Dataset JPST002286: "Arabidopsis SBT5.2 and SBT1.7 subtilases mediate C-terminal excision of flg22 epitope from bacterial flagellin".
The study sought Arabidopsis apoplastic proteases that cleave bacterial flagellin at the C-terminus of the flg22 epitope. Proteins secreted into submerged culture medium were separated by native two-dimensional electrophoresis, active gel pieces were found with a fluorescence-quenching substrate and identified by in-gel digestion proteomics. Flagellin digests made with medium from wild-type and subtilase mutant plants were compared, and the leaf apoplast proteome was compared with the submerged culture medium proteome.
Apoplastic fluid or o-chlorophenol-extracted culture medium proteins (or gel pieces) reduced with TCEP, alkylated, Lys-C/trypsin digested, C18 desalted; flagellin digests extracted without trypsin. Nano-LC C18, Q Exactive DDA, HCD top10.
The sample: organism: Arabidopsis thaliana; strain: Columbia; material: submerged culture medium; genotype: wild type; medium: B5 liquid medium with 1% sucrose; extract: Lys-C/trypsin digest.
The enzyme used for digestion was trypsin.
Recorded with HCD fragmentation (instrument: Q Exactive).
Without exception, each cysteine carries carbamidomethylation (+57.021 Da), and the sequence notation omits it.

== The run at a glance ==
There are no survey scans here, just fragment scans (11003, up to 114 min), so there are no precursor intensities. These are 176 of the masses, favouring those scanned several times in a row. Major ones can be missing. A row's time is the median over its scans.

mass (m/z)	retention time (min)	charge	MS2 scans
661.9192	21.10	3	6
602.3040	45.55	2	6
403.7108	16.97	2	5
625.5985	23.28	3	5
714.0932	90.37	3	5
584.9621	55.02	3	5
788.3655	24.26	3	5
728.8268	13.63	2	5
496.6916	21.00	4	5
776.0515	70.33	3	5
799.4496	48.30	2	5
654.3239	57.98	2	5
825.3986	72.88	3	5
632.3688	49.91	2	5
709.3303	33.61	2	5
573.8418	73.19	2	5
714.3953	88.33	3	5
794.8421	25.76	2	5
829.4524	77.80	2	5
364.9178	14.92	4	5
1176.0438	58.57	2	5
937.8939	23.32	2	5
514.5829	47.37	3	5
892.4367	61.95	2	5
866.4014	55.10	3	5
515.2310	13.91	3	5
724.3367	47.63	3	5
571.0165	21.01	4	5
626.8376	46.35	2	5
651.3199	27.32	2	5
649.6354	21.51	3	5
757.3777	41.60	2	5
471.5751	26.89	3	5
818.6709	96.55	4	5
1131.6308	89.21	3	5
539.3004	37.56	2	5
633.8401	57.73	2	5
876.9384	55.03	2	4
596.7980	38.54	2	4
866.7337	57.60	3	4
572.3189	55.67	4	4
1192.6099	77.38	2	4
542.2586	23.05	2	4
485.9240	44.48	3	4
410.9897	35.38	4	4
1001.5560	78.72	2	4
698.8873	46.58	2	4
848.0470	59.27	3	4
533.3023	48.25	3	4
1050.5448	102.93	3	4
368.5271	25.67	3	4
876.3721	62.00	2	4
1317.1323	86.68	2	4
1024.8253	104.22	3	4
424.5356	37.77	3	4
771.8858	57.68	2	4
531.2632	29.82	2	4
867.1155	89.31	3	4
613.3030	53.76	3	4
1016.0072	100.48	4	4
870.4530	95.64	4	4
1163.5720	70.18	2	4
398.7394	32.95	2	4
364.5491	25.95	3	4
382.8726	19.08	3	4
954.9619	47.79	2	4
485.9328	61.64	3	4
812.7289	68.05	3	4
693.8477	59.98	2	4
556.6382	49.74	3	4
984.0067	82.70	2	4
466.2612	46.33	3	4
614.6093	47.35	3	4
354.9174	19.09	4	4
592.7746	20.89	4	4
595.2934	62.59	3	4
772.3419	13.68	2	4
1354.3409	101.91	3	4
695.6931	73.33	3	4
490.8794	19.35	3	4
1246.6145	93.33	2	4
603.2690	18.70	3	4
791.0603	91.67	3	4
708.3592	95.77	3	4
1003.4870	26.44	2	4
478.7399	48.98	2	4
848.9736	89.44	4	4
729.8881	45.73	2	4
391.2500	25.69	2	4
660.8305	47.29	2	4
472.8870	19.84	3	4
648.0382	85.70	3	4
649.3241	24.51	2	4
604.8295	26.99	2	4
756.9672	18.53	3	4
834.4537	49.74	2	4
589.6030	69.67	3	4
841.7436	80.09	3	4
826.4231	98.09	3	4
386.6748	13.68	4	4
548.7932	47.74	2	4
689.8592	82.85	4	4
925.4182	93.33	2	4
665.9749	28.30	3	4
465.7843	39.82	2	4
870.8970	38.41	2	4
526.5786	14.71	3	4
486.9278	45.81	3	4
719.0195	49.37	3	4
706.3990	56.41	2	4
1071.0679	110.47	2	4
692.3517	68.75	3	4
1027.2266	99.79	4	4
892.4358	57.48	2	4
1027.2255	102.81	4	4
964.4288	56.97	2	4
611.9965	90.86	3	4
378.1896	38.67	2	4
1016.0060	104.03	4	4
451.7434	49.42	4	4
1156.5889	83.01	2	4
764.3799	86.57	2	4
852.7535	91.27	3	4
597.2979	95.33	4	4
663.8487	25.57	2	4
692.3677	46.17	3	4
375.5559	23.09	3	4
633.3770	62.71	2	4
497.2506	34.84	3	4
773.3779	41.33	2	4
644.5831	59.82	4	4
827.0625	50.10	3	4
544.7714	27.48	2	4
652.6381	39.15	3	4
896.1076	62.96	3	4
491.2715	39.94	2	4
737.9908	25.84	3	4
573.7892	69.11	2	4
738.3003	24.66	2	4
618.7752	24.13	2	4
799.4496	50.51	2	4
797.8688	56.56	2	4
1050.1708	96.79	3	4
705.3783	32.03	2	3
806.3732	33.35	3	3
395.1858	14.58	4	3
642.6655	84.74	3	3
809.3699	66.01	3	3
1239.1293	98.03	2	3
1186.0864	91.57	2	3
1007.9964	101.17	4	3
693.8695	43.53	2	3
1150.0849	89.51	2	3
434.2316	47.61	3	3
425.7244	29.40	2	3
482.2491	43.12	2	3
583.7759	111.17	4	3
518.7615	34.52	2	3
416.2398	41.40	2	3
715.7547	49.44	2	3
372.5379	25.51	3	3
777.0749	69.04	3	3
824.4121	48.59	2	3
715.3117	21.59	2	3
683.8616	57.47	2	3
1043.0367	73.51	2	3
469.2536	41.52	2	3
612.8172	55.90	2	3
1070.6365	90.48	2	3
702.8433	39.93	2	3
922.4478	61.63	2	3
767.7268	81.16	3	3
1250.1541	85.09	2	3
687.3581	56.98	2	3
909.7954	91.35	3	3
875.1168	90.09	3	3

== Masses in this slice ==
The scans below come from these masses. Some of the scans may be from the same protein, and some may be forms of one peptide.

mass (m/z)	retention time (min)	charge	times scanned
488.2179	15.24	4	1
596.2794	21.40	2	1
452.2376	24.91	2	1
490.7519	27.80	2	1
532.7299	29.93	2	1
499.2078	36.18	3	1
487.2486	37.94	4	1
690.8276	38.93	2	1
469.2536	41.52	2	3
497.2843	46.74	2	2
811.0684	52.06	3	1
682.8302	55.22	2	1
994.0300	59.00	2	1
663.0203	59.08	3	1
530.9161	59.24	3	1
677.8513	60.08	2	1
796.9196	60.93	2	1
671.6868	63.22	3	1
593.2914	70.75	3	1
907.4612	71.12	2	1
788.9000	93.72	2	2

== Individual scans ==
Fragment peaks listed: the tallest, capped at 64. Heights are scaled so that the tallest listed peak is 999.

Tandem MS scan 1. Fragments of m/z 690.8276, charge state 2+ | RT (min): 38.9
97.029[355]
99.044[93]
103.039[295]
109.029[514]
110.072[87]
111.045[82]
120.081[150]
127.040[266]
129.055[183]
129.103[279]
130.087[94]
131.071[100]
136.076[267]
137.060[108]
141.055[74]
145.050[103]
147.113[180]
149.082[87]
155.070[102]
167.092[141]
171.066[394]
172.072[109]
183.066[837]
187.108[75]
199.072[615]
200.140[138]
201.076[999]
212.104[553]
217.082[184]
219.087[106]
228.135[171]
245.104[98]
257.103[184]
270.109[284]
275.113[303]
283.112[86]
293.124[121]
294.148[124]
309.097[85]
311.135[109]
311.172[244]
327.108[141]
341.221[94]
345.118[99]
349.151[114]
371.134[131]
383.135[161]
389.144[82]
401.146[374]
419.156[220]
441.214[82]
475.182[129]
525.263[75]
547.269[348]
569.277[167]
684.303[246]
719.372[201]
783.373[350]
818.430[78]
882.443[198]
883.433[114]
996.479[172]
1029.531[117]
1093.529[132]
Annotated peaks:
ion	m/z
y1	147.113
y2	294.148
y3	441.214
y4	569.277
y5	684.303
y6	783.373
y7	882.443
y8	996.479
y9	1093.529
y9^2	547.269
b2	217.082
y1-H2O	129.103
y1-NH3	130.087
y6-CH4SO	719.372
y9-CH4SO	1029.531
b2-H2O	199.072
b3-H2O	270.109
int. PNV	311.172
int. PNVVD	525.263
immonium F	120.081
Candidate peptides:
1. DTAPNVVDQFM(ox)K, confident
From: Peptidyl-prolyl cis-trans isomerase CYP21-3, mitochondrial (CYP21-3, Q94A16, Arabidopsis thaliana)

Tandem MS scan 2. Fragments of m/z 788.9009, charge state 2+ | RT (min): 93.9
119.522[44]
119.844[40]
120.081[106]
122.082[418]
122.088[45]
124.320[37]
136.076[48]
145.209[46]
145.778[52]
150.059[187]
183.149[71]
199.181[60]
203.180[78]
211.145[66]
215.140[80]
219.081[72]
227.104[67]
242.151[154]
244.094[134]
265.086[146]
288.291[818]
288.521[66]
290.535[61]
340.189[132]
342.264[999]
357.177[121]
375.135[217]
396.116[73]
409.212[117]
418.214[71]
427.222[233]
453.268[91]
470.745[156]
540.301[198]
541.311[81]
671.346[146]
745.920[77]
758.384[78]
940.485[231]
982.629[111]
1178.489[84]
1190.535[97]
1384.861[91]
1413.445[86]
Annotated peaks:
ion	m/z
y1	150.059
y2	265.086
b4	427.222
b5	540.301
b6	671.346
b7	758.384
y3-H2O	375.135
b4-H2O	409.212
b9-H2O	940.485
int. PIE	340.189
int. LQD	357.177
Candidate peptides:
1. SPIEIMSVTLLQDM, fairly confident
From: Peptidyl-prolyl cis-trans isomerase CYP21-3, mitochondrial (CYP21-3, Q94A16, Arabidopsis thaliana)

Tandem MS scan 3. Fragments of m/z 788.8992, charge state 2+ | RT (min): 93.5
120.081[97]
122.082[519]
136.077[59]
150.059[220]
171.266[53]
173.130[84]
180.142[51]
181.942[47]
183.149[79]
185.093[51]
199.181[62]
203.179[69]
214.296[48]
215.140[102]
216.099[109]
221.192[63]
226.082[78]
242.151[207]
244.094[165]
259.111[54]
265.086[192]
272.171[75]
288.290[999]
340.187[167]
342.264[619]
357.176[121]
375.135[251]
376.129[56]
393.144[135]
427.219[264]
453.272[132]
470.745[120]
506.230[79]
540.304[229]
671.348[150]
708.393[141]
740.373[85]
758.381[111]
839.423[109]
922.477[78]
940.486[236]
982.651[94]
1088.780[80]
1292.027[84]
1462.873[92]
Same precursor as scan 2 and at about the same time. Recurring here: scan 2's b4, b5, b6, b7, y1 and y2.
Annotated peaks:
ion	m/z
y1	150.059
y2	265.086
y3	393.144
y4	506.230
b2	185.093
b4	427.219
b5	540.304
b6	671.348
b7	758.381
y3-H2O	375.135
b7-H2O	740.373
b9-H2O	940.486
int. PIE	340.187
int. LQD	357.176
int. PIEI	453.272
Candidate peptides:
1. SPIEIMSVTLLQDM, confident
From: Peptidyl-prolyl cis-trans isomerase CYP21-3, mitochondrial (CYP21-3, Q94A16, Arabidopsis thaliana)

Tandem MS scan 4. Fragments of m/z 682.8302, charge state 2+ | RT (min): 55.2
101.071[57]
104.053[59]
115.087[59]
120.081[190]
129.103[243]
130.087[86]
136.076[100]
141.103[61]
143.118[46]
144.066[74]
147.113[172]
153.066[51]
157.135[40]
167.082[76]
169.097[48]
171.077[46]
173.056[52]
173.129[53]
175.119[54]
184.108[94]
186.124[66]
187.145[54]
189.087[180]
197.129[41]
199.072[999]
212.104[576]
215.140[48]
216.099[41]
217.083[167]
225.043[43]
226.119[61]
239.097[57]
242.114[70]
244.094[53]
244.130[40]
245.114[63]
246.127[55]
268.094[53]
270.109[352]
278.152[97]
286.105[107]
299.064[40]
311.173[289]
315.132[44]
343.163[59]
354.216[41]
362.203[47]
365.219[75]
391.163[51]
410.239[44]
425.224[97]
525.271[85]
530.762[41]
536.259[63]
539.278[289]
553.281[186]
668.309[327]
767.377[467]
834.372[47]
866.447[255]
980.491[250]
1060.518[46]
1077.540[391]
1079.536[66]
Against scan 1, this peptide measures about 15.99 Da lighter. Shared peaks include scan 1's b2 and y1. Shifted by that mass: scan 1's y2 to 278.152, y3 to 425.224, y4 to 553.281, y5 to 668.309, y6 to 767.377.
Annotated peaks:
ion	m/z
y1	147.113
y2	278.152
y3	425.224
y4	553.281
y5	668.309
y6	767.377
y7	866.447
y8	980.491
y9	1077.540
y9^2	539.278
b2	217.083
y1-H2O	129.103
y1-NH3	130.087
y4-NH3	536.259
y9-NH3	1060.518
y9-NH3^2	530.762
b2-H2O	199.072
b3-H2O	270.109
a2	189.087
int. AP-CO	141.103
int. AP	169.097
int. PN-CO	184.108
int. PN	212.104
int. DQ-CO	216.099
int. DQ	244.094
int. PNV	311.173
int. VDQ	343.163
int. DQF	391.163
int. PNVV	410.239
int. PNVVD	525.271
immonium Q	101.071
immonium M	104.053
immonium F	120.081
Candidate peptides:
1. DTAPNVVDQFMK, confident
From: Peptidyl-prolyl cis-trans isomerase CYP21-3, mitochondrial (CYP21-3, Q94A16, Arabidopsis thaliana)

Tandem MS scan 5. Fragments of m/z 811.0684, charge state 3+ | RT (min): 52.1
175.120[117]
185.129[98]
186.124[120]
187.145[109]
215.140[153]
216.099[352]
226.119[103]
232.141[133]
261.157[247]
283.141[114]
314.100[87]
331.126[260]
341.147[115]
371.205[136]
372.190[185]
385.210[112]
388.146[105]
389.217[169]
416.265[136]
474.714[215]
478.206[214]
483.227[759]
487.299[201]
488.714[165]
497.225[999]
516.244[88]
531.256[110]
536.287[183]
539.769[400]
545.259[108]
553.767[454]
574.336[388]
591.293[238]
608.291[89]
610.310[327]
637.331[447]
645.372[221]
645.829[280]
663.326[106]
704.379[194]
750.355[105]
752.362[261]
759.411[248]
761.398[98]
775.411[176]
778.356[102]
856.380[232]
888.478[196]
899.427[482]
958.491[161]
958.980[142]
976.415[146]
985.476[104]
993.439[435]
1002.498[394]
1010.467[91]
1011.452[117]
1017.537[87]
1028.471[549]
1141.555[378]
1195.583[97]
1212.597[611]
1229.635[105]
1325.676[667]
Annotated peaks:
ion	m/z
y2	261.157
y3	389.217
y4	536.287
y5	637.331
y6	752.362
y7	899.427
y8	1028.471
y9	1141.555
y10	1212.597
y11	1325.676
y16^2	958.491
b2	216.099
b3	331.126
b4	388.146
b5	516.244
b8	856.380
b9	993.439
b9^2	497.225
b10^2	553.767
b11^2	610.310
b12^2	645.829
y3-H2O	371.205
y3-NH3	372.190
y8-H2O	1010.467
y8-NH3	1011.452
y10-NH3	1195.583
b3-NH3	314.100
b9-NH3	976.415
b9-NH3^2	488.714
b10-NH3^2	545.259
int. LA	185.129
int. GK	186.124
int. PEN	341.147
int. PENH	478.206
int. PENHI	591.293
int. PENHIL	704.379
Candidate peptides:
1. TNDGKPENHILAIEFDTFQNK, confident
From: Lectin-like protein At3g16530 (At3g16530, Q9LK72, Arabidopsis thaliana)

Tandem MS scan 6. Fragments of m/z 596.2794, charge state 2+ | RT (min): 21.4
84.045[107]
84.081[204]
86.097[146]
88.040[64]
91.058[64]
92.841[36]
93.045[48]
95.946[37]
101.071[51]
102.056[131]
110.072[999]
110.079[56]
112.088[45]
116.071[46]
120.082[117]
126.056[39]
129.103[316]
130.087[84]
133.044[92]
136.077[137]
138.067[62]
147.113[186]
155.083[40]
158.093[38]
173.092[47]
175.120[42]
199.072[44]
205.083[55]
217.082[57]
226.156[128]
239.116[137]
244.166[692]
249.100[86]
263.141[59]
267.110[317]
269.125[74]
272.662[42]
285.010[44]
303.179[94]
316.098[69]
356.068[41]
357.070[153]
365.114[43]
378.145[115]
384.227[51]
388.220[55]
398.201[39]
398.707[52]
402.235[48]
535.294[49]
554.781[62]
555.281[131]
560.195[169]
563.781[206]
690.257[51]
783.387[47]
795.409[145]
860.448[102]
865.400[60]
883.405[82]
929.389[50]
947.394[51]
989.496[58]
Annotated peaks:
ion	m/z
y1	147.113
y2	244.166
y4	402.235
y7	795.409
b2	267.110
b5	690.257
b8	947.394
y1-H2O	129.103
y1-NH3	130.087
y2-H2O	226.156
y4-H2O	384.227
y8-CH4SO	860.448
y9-CH4SO	989.496
b2-H2O	249.100
b3-H2O	378.145
b8-H2O	929.389
a2	239.116
p-CH4SO^2	563.781
immonium E-H2O	84.045
immonium K-NH3	84.081
immonium E	102.056
immonium H	110.072
immonium F	120.082
Candidate peptides:
1. HEEFM(ox)VGTPK isolated at M+1, confident
From: Peptidyl-prolyl cis-trans isomerase CYP21-3, mitochondrial (CYP21-3, Q94A16, Arabidopsis thaliana)

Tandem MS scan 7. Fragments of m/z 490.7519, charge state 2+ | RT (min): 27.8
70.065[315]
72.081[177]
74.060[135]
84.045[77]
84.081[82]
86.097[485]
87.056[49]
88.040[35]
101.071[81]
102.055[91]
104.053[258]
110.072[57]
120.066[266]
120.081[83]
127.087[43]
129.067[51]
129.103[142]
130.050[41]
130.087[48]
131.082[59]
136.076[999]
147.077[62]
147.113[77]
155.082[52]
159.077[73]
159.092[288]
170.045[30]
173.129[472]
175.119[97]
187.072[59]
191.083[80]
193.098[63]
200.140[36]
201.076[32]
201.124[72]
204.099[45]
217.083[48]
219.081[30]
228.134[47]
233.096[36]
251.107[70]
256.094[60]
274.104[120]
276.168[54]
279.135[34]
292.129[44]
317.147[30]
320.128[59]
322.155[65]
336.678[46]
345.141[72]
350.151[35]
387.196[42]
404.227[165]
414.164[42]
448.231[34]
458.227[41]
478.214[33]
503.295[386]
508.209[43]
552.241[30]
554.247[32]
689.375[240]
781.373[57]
Annotated peaks:
ion	m/z
y1	175.119
y2	276.168
y3	404.227
y4	503.295
y5	689.375
b2	129.067
b3	292.129
b4	478.214
y3-NH3	387.196
y5-NH3^2	336.678
a2	101.071
immonium V	72.081
immonium T	74.060
immonium Q-NH3	84.045
immonium Y	136.076
immonium W	159.092
Candidate peptides:
1. AGYWVQTR, confident
From: Lectin-like protein At3g16530 (At3g16530, Q9LK72, Arabidopsis thaliana)

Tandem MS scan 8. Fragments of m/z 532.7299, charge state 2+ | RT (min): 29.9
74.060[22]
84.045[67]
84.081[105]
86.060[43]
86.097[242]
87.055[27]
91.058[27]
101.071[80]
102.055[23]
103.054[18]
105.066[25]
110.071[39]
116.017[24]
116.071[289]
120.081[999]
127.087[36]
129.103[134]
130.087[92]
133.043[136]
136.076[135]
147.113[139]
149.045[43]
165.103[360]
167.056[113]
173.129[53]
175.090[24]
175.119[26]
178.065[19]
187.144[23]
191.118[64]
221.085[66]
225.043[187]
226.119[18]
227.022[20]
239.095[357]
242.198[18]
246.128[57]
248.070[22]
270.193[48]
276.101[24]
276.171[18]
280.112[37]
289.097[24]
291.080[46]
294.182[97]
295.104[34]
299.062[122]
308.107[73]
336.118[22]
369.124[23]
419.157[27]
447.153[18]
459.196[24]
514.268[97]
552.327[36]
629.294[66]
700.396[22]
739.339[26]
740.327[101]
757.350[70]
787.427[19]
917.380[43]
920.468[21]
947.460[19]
Annotated peaks:
ion	m/z
y1	147.113
y2	294.182
y4	514.268
y5	629.294
y6	757.350
y7	917.380
y7^2	459.196
b2	308.107
y1-H2O	129.103
y1-NH3	130.087
y2-H2O	276.171
y6-H2O	739.339
y6-NH3	740.327
a2	280.112
int. DGY	336.118
immonium Q-NH3	84.045
immonium K-NH3	84.081
immonium Q	101.071
immonium F	120.081
immonium C(cam)	133.043
immonium Y	136.076
Candidate peptides:
1. FCQDGYFK, confident
From: Peptidyl-prolyl cis-trans isomerase CYP21-3, mitochondrial (CYP21-3, Q94A16, Arabidopsis thaliana)

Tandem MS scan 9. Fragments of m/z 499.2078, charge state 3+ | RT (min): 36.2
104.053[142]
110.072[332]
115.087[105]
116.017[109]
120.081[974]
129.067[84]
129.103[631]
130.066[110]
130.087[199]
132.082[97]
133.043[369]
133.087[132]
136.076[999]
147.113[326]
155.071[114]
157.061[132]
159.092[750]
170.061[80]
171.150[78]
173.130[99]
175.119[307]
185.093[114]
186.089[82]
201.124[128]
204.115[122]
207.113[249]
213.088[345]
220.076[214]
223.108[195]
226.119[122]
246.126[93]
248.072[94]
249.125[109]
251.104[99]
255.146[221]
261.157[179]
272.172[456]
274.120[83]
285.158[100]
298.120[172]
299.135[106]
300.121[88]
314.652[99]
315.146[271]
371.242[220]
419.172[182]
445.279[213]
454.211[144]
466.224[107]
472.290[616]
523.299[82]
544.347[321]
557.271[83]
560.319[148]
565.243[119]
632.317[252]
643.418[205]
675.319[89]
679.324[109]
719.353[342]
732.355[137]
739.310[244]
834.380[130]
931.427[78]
Annotated peaks:
ion	m/z
y1	147.113
y2	261.157
y4	560.319
b2	248.072
y1-H2O	129.103
y1-NH3	130.087
a1	133.043
a2	220.076
immonium H	110.072
immonium F	120.081
immonium W	159.092
Candidate peptides:
1. CSFEDCHWLNK, fairly confident
From: DPP6 N-terminal domain-like protein (C24_LOCUS2217, A0A5S9VGT3, Arabidopsis thaliana)

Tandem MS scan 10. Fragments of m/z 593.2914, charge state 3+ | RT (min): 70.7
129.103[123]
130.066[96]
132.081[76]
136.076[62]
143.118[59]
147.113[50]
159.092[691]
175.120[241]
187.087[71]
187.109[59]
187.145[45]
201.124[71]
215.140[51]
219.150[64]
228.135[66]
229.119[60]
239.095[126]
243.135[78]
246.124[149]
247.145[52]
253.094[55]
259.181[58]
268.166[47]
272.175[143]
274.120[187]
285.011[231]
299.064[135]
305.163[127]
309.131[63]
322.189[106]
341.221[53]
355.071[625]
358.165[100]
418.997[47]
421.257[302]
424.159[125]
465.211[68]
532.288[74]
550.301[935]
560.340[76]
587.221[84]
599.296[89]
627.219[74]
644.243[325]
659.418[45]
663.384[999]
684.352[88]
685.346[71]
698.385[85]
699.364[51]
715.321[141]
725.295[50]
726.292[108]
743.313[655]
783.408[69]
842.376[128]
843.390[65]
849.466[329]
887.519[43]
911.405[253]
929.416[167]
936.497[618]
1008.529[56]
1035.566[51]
Annotated peaks:
ion	m/z
y1	175.120
y2	322.189
y3	421.257
y4	550.301
y5	663.384
y6	849.466
y7	936.497
y8	1035.566
b3	309.131
b4	424.159
b5	587.221
b6	644.243
b7	743.313
b8	842.376
b9	929.416
b9^2	465.211
y2-NH3	305.163
y4-H2O	532.288
b6-NH3	627.219
b7-NH3	726.292
b9-H2O	911.405
a7	715.321
int. VS	187.109
int. EV-CO	201.124
int. IE-CO	215.140
int. VF-CO	219.150
int. EV	229.119
int. IE	243.135
int. SW-CO	246.124
int. VF	247.145
int. HD	253.094
int. SW	274.120
immonium Y	136.076
immonium W	159.092
Candidate peptides:
1. NGHDYGVVSWIEVFR, confident
From: MD-2-related lipid recognition domain-containing protein (MRO11.13, Q9FF97, Arabidopsis thaliana)

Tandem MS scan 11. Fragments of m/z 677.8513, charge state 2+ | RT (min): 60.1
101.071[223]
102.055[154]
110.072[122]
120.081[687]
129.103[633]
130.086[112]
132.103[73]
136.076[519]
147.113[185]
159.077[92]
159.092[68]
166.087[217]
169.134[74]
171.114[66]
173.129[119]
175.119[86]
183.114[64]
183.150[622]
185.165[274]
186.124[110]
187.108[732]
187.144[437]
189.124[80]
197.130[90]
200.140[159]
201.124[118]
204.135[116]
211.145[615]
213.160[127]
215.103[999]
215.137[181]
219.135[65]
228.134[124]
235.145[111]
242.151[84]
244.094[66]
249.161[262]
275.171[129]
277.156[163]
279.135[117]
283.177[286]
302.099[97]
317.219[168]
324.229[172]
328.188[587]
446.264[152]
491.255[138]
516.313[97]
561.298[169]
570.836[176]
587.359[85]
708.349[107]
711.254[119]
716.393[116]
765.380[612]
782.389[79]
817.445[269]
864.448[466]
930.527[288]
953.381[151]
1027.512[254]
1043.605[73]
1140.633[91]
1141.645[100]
Annotated peaks:
ion	m/z
y1	147.113
y3	317.219
y4	446.264
y7	765.380
y8	864.448
y9	1027.512
b2	215.103
b3	328.188
b4	491.255
y1-H2O	129.103
y1-NH3	130.086
a2	187.108
int. GI	171.114
int. LY-CO	249.161
int. LY	277.156
int. DEG	302.099
immonium E	102.055
immonium F	120.081
immonium Y	136.076
Candidate peptides:
1. DVLYVGFDEGIK, confident
From: MD-2-related lipid recognition domain-containing protein (MRO11.13, Q9FF97, Arabidopsis thaliana)
Probable co-eluting peptide: LVPLLTEAGAIAGK, 2+, precursor 676.91. Ions: y2 204.135, b2 213.160, y3 275.171, y6 516.313, y8 716.393, y9 817.445, y10 930.527

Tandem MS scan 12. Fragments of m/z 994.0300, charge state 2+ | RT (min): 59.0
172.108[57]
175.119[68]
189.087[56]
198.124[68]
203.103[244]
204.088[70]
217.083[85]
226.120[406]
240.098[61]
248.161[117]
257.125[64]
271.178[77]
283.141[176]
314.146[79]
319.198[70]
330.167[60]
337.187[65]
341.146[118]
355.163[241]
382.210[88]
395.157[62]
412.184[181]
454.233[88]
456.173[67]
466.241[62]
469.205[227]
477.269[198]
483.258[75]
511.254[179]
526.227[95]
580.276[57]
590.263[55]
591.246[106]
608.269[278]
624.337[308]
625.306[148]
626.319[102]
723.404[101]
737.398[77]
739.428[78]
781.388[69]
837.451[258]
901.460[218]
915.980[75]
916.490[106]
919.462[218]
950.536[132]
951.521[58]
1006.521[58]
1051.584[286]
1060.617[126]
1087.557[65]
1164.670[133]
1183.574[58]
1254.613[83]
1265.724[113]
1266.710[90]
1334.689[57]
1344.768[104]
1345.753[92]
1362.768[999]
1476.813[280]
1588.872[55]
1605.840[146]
Annotated peaks:
ion	m/z
y2	248.161
y3	319.198
y5	477.269
y6	624.337
y7	723.404
y8	837.451
y9	950.536
y10	1051.584
y11	1164.670
y12	1265.724
y13	1362.768
y14	1476.813
y15	1605.840
y17^2	915.980
b4	382.210
b5	511.254
y13-H2O	1344.768
y13-NH3	1345.753
b6-NH3	608.269
b9-NH3	919.462
a5	483.258
int. PQ-CO	198.124
int. PQ	226.120
int. GPQ	283.141
int. ENP	341.146
int. PQE	355.163
int. GPQE	412.184
int. PQEN	469.205
y17^2 iso1	916.490
Candidate peptides:
1. VGPQENPTLTINVFGTATK, confident
From: MD-2-related lipid recognition domain-containing protein (MRO11.13, Q9FF97, Arabidopsis thaliana)

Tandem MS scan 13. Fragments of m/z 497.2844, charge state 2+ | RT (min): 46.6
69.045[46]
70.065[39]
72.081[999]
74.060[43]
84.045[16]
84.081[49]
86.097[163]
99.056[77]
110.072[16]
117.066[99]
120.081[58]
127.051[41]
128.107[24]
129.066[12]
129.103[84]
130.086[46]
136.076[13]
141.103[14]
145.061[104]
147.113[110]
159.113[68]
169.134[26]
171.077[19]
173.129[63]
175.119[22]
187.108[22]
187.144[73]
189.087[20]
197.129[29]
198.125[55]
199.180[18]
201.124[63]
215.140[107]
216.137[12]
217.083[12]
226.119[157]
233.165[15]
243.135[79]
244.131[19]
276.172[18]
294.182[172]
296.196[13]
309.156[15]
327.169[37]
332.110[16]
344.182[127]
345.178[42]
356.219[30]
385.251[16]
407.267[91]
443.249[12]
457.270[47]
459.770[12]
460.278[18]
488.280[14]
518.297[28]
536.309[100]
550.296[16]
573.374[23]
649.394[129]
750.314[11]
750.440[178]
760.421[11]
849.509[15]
Annotated peaks:
ion	m/z
y1	147.113
y2	294.182
y3	407.267
y4	536.309
y5	649.394
y6	750.440
y7	849.509
b2	145.061
b3	244.131
b4	345.178
y1-H2O	129.103
y1-NH3	130.086
y2-H2O	276.172
y4-H2O	518.297
y8-H2O^2	459.770
b2-H2O	127.051
b3-H2O	226.119
b4-H2O	327.169
a2	117.066
a3	216.137
p-H2O^2	488.280
int. SV-CO	159.113
int. VT-CO	173.129
int. SV	187.108
int. TI-CO	187.144
int. TI-H2O	197.129
int. VT	201.124
int. TI	215.140
int. IE	243.135
int. TIE	344.182
int. IEL	356.219
int. VTIE	443.249
int. TIEL	457.270
immonium V	72.081
immonium T	74.060
immonium E-H2O	84.045
immonium K-NH3	84.081
immonium L/I	86.097
immonium F	120.081
Candidate peptides:
1. GSVTIELFK, confident
From: Peptidyl-prolyl cis-trans isomerase CYP21-3, mitochondrial (CYP21-3, Q94A16, Arabidopsis thaliana)

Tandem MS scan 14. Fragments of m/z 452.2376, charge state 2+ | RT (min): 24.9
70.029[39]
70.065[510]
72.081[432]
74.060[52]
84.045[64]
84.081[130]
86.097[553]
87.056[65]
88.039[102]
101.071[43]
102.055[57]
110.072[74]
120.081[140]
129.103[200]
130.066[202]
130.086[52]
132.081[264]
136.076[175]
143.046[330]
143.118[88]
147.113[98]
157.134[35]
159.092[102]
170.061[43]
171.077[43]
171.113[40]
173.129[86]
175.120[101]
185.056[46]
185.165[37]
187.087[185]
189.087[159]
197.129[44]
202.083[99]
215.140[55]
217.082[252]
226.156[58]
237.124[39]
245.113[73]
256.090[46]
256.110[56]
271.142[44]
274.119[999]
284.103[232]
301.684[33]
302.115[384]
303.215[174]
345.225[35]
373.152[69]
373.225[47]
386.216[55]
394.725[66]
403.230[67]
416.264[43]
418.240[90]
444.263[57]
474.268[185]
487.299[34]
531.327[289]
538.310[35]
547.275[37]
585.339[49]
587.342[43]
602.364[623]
Annotated peaks:
ion	m/z
y1	147.113
y2	303.215
y3	418.240
y4	531.327
y5	602.364
y5^2	301.684
y6^2	394.725
b2	302.115
b3	373.152
y1-H2O	129.103
y1-NH3	130.086
y5-NH3	585.339
y6-NH3^2	386.216
b2-H2O	284.103
a1	88.039
a2	274.119
immonium K-NH3	84.081
immonium L/I	86.097
immonium W	159.092
Candidate peptides:
1. DWALDRK, fairly confident
From: Peptidyl-prolyl cis-trans isomerase CYP21-3, mitochondrial (CYP21-3, Q94A16, Arabidopsis thaliana)

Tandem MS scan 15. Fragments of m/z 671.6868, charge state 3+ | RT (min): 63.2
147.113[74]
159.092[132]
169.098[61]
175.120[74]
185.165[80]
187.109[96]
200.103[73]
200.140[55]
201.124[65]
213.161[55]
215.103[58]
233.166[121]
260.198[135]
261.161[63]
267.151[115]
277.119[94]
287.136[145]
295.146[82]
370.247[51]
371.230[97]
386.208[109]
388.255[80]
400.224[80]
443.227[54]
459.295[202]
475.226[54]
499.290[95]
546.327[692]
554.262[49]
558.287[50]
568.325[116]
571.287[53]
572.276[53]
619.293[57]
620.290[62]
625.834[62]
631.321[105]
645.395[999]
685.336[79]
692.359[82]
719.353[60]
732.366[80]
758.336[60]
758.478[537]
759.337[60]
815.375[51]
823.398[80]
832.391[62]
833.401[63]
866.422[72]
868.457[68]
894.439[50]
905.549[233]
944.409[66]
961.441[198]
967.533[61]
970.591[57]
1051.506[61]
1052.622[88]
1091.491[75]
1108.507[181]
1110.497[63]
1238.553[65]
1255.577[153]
Annotated peaks:
ion	m/z
y1	147.113
y2	260.198
y3	388.255
y4	459.295
y5	546.327
y6	645.395
y7	758.478
y8	905.549
y9	1052.622
b2	200.140
b4	443.227
b5	571.287
b7	685.336
b8	832.391
b9	961.441
b10	1108.507
b11	1255.577
y3-H2O	370.247
y3-NH3	371.230
b5-NH3	554.262
b8-NH3	815.375
b9-NH3	944.409
b10-NH3	1091.491
b11-NH3	1238.553
b11-H2O^2	619.293
int. VS-H2O	169.098
int. IV-CO	185.165
int. VS	187.109
int. AQ	200.103
int. IV	213.161
int. FI-CO	233.166
int. FI	261.161
int. FF-CO	267.151
int. FE	277.119
int. SAQ	287.136
int. FF	295.146
int. VSAQ	386.208
b8 iso1	833.401
Candidate peptides:
1. AKNEQGGFEFFIVSAQIK, confident
From: Peptidyl-prolyl cis-trans isomerase CYP21-3, mitochondrial (CYP21-3, Q94A16, Arabidopsis thaliana)

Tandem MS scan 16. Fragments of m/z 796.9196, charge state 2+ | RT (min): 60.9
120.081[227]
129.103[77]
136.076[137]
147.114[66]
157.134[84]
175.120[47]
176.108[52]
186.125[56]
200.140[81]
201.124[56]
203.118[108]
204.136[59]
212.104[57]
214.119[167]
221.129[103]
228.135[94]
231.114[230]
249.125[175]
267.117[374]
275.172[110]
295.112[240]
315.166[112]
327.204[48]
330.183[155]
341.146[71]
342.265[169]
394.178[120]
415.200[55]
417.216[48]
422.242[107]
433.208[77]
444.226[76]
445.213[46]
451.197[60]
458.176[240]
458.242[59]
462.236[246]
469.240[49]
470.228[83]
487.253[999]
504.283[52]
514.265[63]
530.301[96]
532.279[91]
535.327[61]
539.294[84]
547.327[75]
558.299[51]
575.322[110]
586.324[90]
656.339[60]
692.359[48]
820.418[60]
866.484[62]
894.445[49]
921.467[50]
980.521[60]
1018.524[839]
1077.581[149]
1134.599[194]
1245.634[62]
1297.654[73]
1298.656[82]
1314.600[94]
Annotated peaks:
ion	m/z
y1	147.114
y4	487.253
y5	586.324
y7	820.418
y8	921.467
y9	1018.524
y11	1245.634
b2	249.125
b4	462.236
b5	575.322
y1-H2O	129.103
y4-H2O	469.240
y4-NH3	470.228
b2-H2O	231.114
b3-H2O	330.183
b4-H2O	444.226
b4-NH3	445.213
b5-NH3	558.299
a2	221.129
a5	547.327
int. VN-CO	186.125
int. NI-CO	200.140
int. TV	201.124
int. PN	212.104
int. VN	214.119
int. NI	228.135
int. TVN	315.166
int. VNI	327.204
int. PNE	341.146
int. PTSF	433.208
int. FVPN	458.242
int. PTSFV	532.279
immonium F	120.081
Candidate peptides:
1. FTVNIPTSFVPNEK, confident
From: LEAF RUST 10 DISEASE-RESISTANCE LOCUS RECEPTOR-LIKE PROTEIN KINASE-like 2.4 (LRK10L-2.4, F4HQ22, Arabidopsis thaliana)
Probable co-eluting peptide: M(ox)FYGPGGPYALFAGK, 2+, precursor 796.38. Ions: y2 204.136, y3 275.172, b2 295.112, y4 422.242, b3 458.176, y5 535.327, y8 866.484, y10 980.521, y11 1077.581, y12 1134.599, y13 1297.654

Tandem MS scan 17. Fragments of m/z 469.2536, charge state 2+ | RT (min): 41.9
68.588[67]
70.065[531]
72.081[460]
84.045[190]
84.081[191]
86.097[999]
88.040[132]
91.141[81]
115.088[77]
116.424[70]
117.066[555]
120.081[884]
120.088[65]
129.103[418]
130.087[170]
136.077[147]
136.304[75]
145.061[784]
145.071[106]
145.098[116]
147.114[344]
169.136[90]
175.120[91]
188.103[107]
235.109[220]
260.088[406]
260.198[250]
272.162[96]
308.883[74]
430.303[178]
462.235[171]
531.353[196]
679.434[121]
Annotated peaks:
ion	m/z
y1	147.114
y2	260.198
y4	430.303
y5	531.353
b2	145.061
b3	260.088
y1-H2O	129.103
y1-NH3	130.087
a2	117.066
int. TGL	272.162
immonium K-NH3	84.081
immonium L/I	86.097
immonium D	88.040
immonium F	120.081
Candidate peptides:
1. SGDFTGLLK, confident
From: MD-2-related lipid recognition domain-containing protein (MRO11.13, Q9FF97, Arabidopsis thaliana)

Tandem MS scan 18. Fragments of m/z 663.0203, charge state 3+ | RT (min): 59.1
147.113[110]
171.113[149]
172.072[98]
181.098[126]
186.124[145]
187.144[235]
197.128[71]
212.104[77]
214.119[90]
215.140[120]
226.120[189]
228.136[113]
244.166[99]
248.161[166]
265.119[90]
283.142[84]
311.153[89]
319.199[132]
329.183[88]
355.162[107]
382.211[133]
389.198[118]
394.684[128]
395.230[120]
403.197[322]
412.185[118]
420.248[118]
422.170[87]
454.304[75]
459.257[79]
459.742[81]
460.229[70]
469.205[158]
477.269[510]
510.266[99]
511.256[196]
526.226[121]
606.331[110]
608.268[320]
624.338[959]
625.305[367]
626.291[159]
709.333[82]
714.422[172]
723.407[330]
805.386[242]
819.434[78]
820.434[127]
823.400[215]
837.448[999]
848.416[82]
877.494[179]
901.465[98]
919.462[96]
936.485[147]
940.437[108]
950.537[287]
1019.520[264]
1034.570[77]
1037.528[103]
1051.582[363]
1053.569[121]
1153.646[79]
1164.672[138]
Same neutral mass as scan 12, in a different charge state and at about the same time. Recurring here: that scan's y3, y5, y6, y7, y8, y9, y10 and y11.
Annotated peaks:
ion	m/z
y1	147.113
y2	248.161
y3	319.199
y4	420.248
y5	477.269
y6	624.338
y7	723.407
y8	837.448
y9	950.537
y10	1051.582
y11	1164.672
b4	382.211
b5	511.256
b6	625.305
b8	823.400
b9	936.485
b10	1037.528
y5-H2O	459.257
y6-H2O	606.331
y8-H2O	819.434
b6-NH3	608.268
b8-H2O	805.386
b9-NH3	919.462
b10-H2O	1019.520
int. NV-CO	186.124
int. TL-CO	187.144
int. TL-H2O	197.128
int. NP	212.104
int. NV	214.119
int. TL	215.140
int. PQ	226.120
int. IN	228.136
int. GPQ	283.142
int. TIN	329.183
int. PQE	355.162
int. GPQE	412.185
int. PQEN	469.205
Candidate peptides:
1. VGPQENPTLTINVFGTATK, confident
From: MD-2-related lipid recognition domain-containing protein (MRO11.13, Q9FF97, Arabidopsis thaliana)

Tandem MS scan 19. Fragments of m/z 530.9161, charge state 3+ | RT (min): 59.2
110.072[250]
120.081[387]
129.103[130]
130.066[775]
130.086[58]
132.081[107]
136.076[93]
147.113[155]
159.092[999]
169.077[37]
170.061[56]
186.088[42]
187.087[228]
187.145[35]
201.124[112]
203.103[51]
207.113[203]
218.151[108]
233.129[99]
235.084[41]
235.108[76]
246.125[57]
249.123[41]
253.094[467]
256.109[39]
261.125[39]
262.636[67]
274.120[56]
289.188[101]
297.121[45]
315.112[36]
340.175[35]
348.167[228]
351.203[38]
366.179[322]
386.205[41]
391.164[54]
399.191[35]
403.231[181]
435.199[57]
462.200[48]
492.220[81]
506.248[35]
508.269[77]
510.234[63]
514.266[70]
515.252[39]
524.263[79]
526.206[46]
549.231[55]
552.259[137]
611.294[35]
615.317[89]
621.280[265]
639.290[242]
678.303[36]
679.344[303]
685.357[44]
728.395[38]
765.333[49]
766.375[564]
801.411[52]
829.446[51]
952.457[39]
Annotated peaks:
ion	m/z
y1	147.113
y2	218.151
y3	289.188
y4	403.231
y6	679.344
y6^2	340.175
y7	766.375
y8	952.457
b2	253.094
b3	366.179
b4	552.259
b5	639.290
y1-H2O	129.103
y1-NH3	130.086
y2-NH3	201.124
y4-NH3	386.205
y5-H2O	514.266
y5-NH3	515.252
b2-H2O	235.084
b3-H2O	348.167
b5-H2O	621.280
a4	524.263
a5	611.294
int. NA	186.088
int. SF-CO	207.113
int. SF	235.108
int. WS-CO	246.125
int. WS-H2O	256.109
int. WS	274.120
int. FEN	391.164
int. FENA	462.200
immonium H	110.072
immonium F	120.081
immonium W	159.092
Candidate peptides:
1. HDIWSWSFENAAK, confident
From: Lectin-like protein At3g16530 (At3g16530, Q9LK72, Arabidopsis thaliana)

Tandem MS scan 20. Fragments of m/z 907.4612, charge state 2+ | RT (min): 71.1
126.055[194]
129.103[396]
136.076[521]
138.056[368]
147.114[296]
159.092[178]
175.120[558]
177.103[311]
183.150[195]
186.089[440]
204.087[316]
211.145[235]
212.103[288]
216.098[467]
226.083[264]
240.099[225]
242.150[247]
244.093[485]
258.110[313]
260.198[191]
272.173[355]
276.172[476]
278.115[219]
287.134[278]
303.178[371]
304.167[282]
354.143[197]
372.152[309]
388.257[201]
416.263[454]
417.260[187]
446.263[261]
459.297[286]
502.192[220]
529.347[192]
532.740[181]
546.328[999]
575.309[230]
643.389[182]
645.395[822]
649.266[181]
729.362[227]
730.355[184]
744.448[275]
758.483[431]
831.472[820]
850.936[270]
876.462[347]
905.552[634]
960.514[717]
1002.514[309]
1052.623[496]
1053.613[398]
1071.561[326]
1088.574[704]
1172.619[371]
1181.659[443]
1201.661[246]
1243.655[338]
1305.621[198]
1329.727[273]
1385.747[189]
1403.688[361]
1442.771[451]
Relative to scan 15, the neutral mass is about 199.13 Da lighter. Recurring here: scan 15's y2, y3, y4, y5, y6, y7, y8 and y9. Shifted by that mass: that scan's b4 to 244.093 (b2 here), b5 to 372.152 (b3 here).
Annotated peaks:
ion	m/z
y1	147.114
y2	260.198
y3	388.257
y4	459.297
y5	546.328
y6	645.395
y7	758.483
y8	905.552
y9	1052.623
y10	1181.659
y12	1385.747
y13	1442.771
b2	244.093
b3	372.152
y1-H2O	129.103
b2-H2O	226.083
b3-H2O	354.143
a2	216.098
int. SAQ	287.134
Candidate peptides:
1. NEQGGFEFFIVSAQIK, confident
From: Peptidyl-prolyl cis-trans isomerase CYP21-3, mitochondrial (CYP21-3, Q94A16, Arabidopsis thaliana)

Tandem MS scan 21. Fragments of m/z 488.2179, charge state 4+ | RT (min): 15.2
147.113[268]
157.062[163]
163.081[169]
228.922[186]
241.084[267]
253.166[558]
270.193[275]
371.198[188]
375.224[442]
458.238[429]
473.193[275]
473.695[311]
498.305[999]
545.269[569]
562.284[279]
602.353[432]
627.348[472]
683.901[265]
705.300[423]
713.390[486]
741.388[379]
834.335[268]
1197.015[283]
Annotated peaks:
ion	m/z
y1	147.113
y4	458.238
y5	545.269
y6	705.300
b2	270.193
b4	498.305
b5	627.348
b6	741.388
y8-NH3^2	473.193
b2-NH3	253.166
y8-NH3^2 iso1	473.695
Candidate peptides:
1. LRIDENSCQECSSSHK, confident
From: LEAF RUST 10 DISEASE-RESISTANCE LOCUS RECEPTOR-LIKE PROTEIN KINASE-like 2.4 (LRK10L-2.4, F4HQ22, Arabidopsis thaliana)

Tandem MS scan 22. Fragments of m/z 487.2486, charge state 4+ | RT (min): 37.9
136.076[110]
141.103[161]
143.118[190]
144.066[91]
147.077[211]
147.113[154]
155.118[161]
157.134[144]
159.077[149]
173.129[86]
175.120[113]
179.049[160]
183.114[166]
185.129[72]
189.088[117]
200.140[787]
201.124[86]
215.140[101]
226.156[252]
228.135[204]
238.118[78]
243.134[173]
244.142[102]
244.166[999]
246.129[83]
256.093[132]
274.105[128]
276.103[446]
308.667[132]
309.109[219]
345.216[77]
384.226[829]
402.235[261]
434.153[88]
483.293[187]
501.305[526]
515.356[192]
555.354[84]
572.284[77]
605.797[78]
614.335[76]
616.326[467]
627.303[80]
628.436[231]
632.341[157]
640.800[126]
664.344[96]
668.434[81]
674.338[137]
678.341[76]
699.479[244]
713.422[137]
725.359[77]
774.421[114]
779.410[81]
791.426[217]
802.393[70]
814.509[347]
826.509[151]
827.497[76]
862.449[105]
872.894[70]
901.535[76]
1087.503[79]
Annotated peaks:
ion	m/z
y1	147.113
y2	244.166
y3	345.216
y4	402.235
y5	501.305
y6	632.341
y7	779.410
b2	228.135
y2-H2O	226.156
y4-H2O	384.226
y5-H2O	483.293
y6-H2O	614.335
b6-NH3	627.303
a2	200.140
Candidate peptides:
1. NIDTSLKHEEFMVGTPK, confident
From: Peptidyl-prolyl cis-trans isomerase CYP21-3, mitochondrial (CYP21-3, Q94A16, Arabidopsis thaliana)

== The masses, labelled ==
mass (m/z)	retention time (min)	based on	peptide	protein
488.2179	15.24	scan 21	LRIDENSCQECSSSHK	LRK10L-2.4
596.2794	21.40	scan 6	HEEFM(ox)VGTPK isolated at M+1	CYP21-3
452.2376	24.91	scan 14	DWALDRK	CYP21-3
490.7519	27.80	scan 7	AGYWVQTR	At3g16530
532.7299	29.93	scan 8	FCQDGYFK	CYP21-3
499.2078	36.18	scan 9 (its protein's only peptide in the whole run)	CSFEDCHWLNK	DPP6 N-terminal domain-like protein (A0A5S9VGT3) (rests on one peptide)
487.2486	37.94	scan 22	NIDTSLKHEEFMVGTPK	CYP21-3
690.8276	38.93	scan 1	DTAPNVVDQFM(ox)K	CYP21-3
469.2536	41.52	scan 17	SGDFTGLLK	MRO11.13
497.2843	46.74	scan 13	GSVTIELFK	CYP21-3
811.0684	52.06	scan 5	TNDGKPENHILAIEFDTFQNK	At3g16530
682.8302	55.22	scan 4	DTAPNVVDQFMK	CYP21-3
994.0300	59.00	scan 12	VGPQENPTLTINVFGTATK	MRO11.13
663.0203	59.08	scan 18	VGPQENPTLTINVFGTATK	MRO11.13
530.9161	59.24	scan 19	HDIWSWSFENAAK	At3g16530
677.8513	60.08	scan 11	DVLYVGFDEGIK	MRO11.13
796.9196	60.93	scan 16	FTVNIPTSFVPNEK	LRK10L-2.4
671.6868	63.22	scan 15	AKNEQGGFEFFIVSAQIK	CYP21-3
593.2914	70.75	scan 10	NGHDYGVVSWIEVFR	MRO11.13
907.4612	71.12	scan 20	NEQGGFEFFIVSAQIK	CYP21-3
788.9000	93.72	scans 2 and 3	SPIEIMSVTLLQDM	CYP21-3

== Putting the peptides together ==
- Scans 1, 2, 3, 4, 6, 8, 13, 14, 15, 20 and 22: 9 peptides of Peptidyl-prolyl cis-trans isomerase CYP21-3, mitochondrial (CYP21-3, Q94A16, Arabidopsis thaliana). These scans cover residues 87-115, 141-182 and 217-230 of its 230 residues.
- Scans 5, 7 and 19: 3 peptides of Lectin-like protein At3g16530 (At3g16530, Q9LK72, Arabidopsis thaliana). These scans cover residues 131-151, 176-183 and 262-274 of its 276 residues.
- Scans 10, 11, 12, 17 and 18: 4 peptides of MD-2-related lipid recognition domain-containing protein (MRO11.13, Q9FF97, Arabidopsis thaliana). These scans cover residues 34-67, 81-89 and 118-129 of its 164 residues.
- Scans 16 and 21: 2 peptides of LEAF RUST 10 DISEASE-RESISTANCE LOCUS RECEPTOR-LIKE PROTEIN KINASE-like 2.4 (LRK10L-2.4, F4HQ22, Arabidopsis thaliana). These scans cover residues 168-181 and 200-215 of its 617 residues.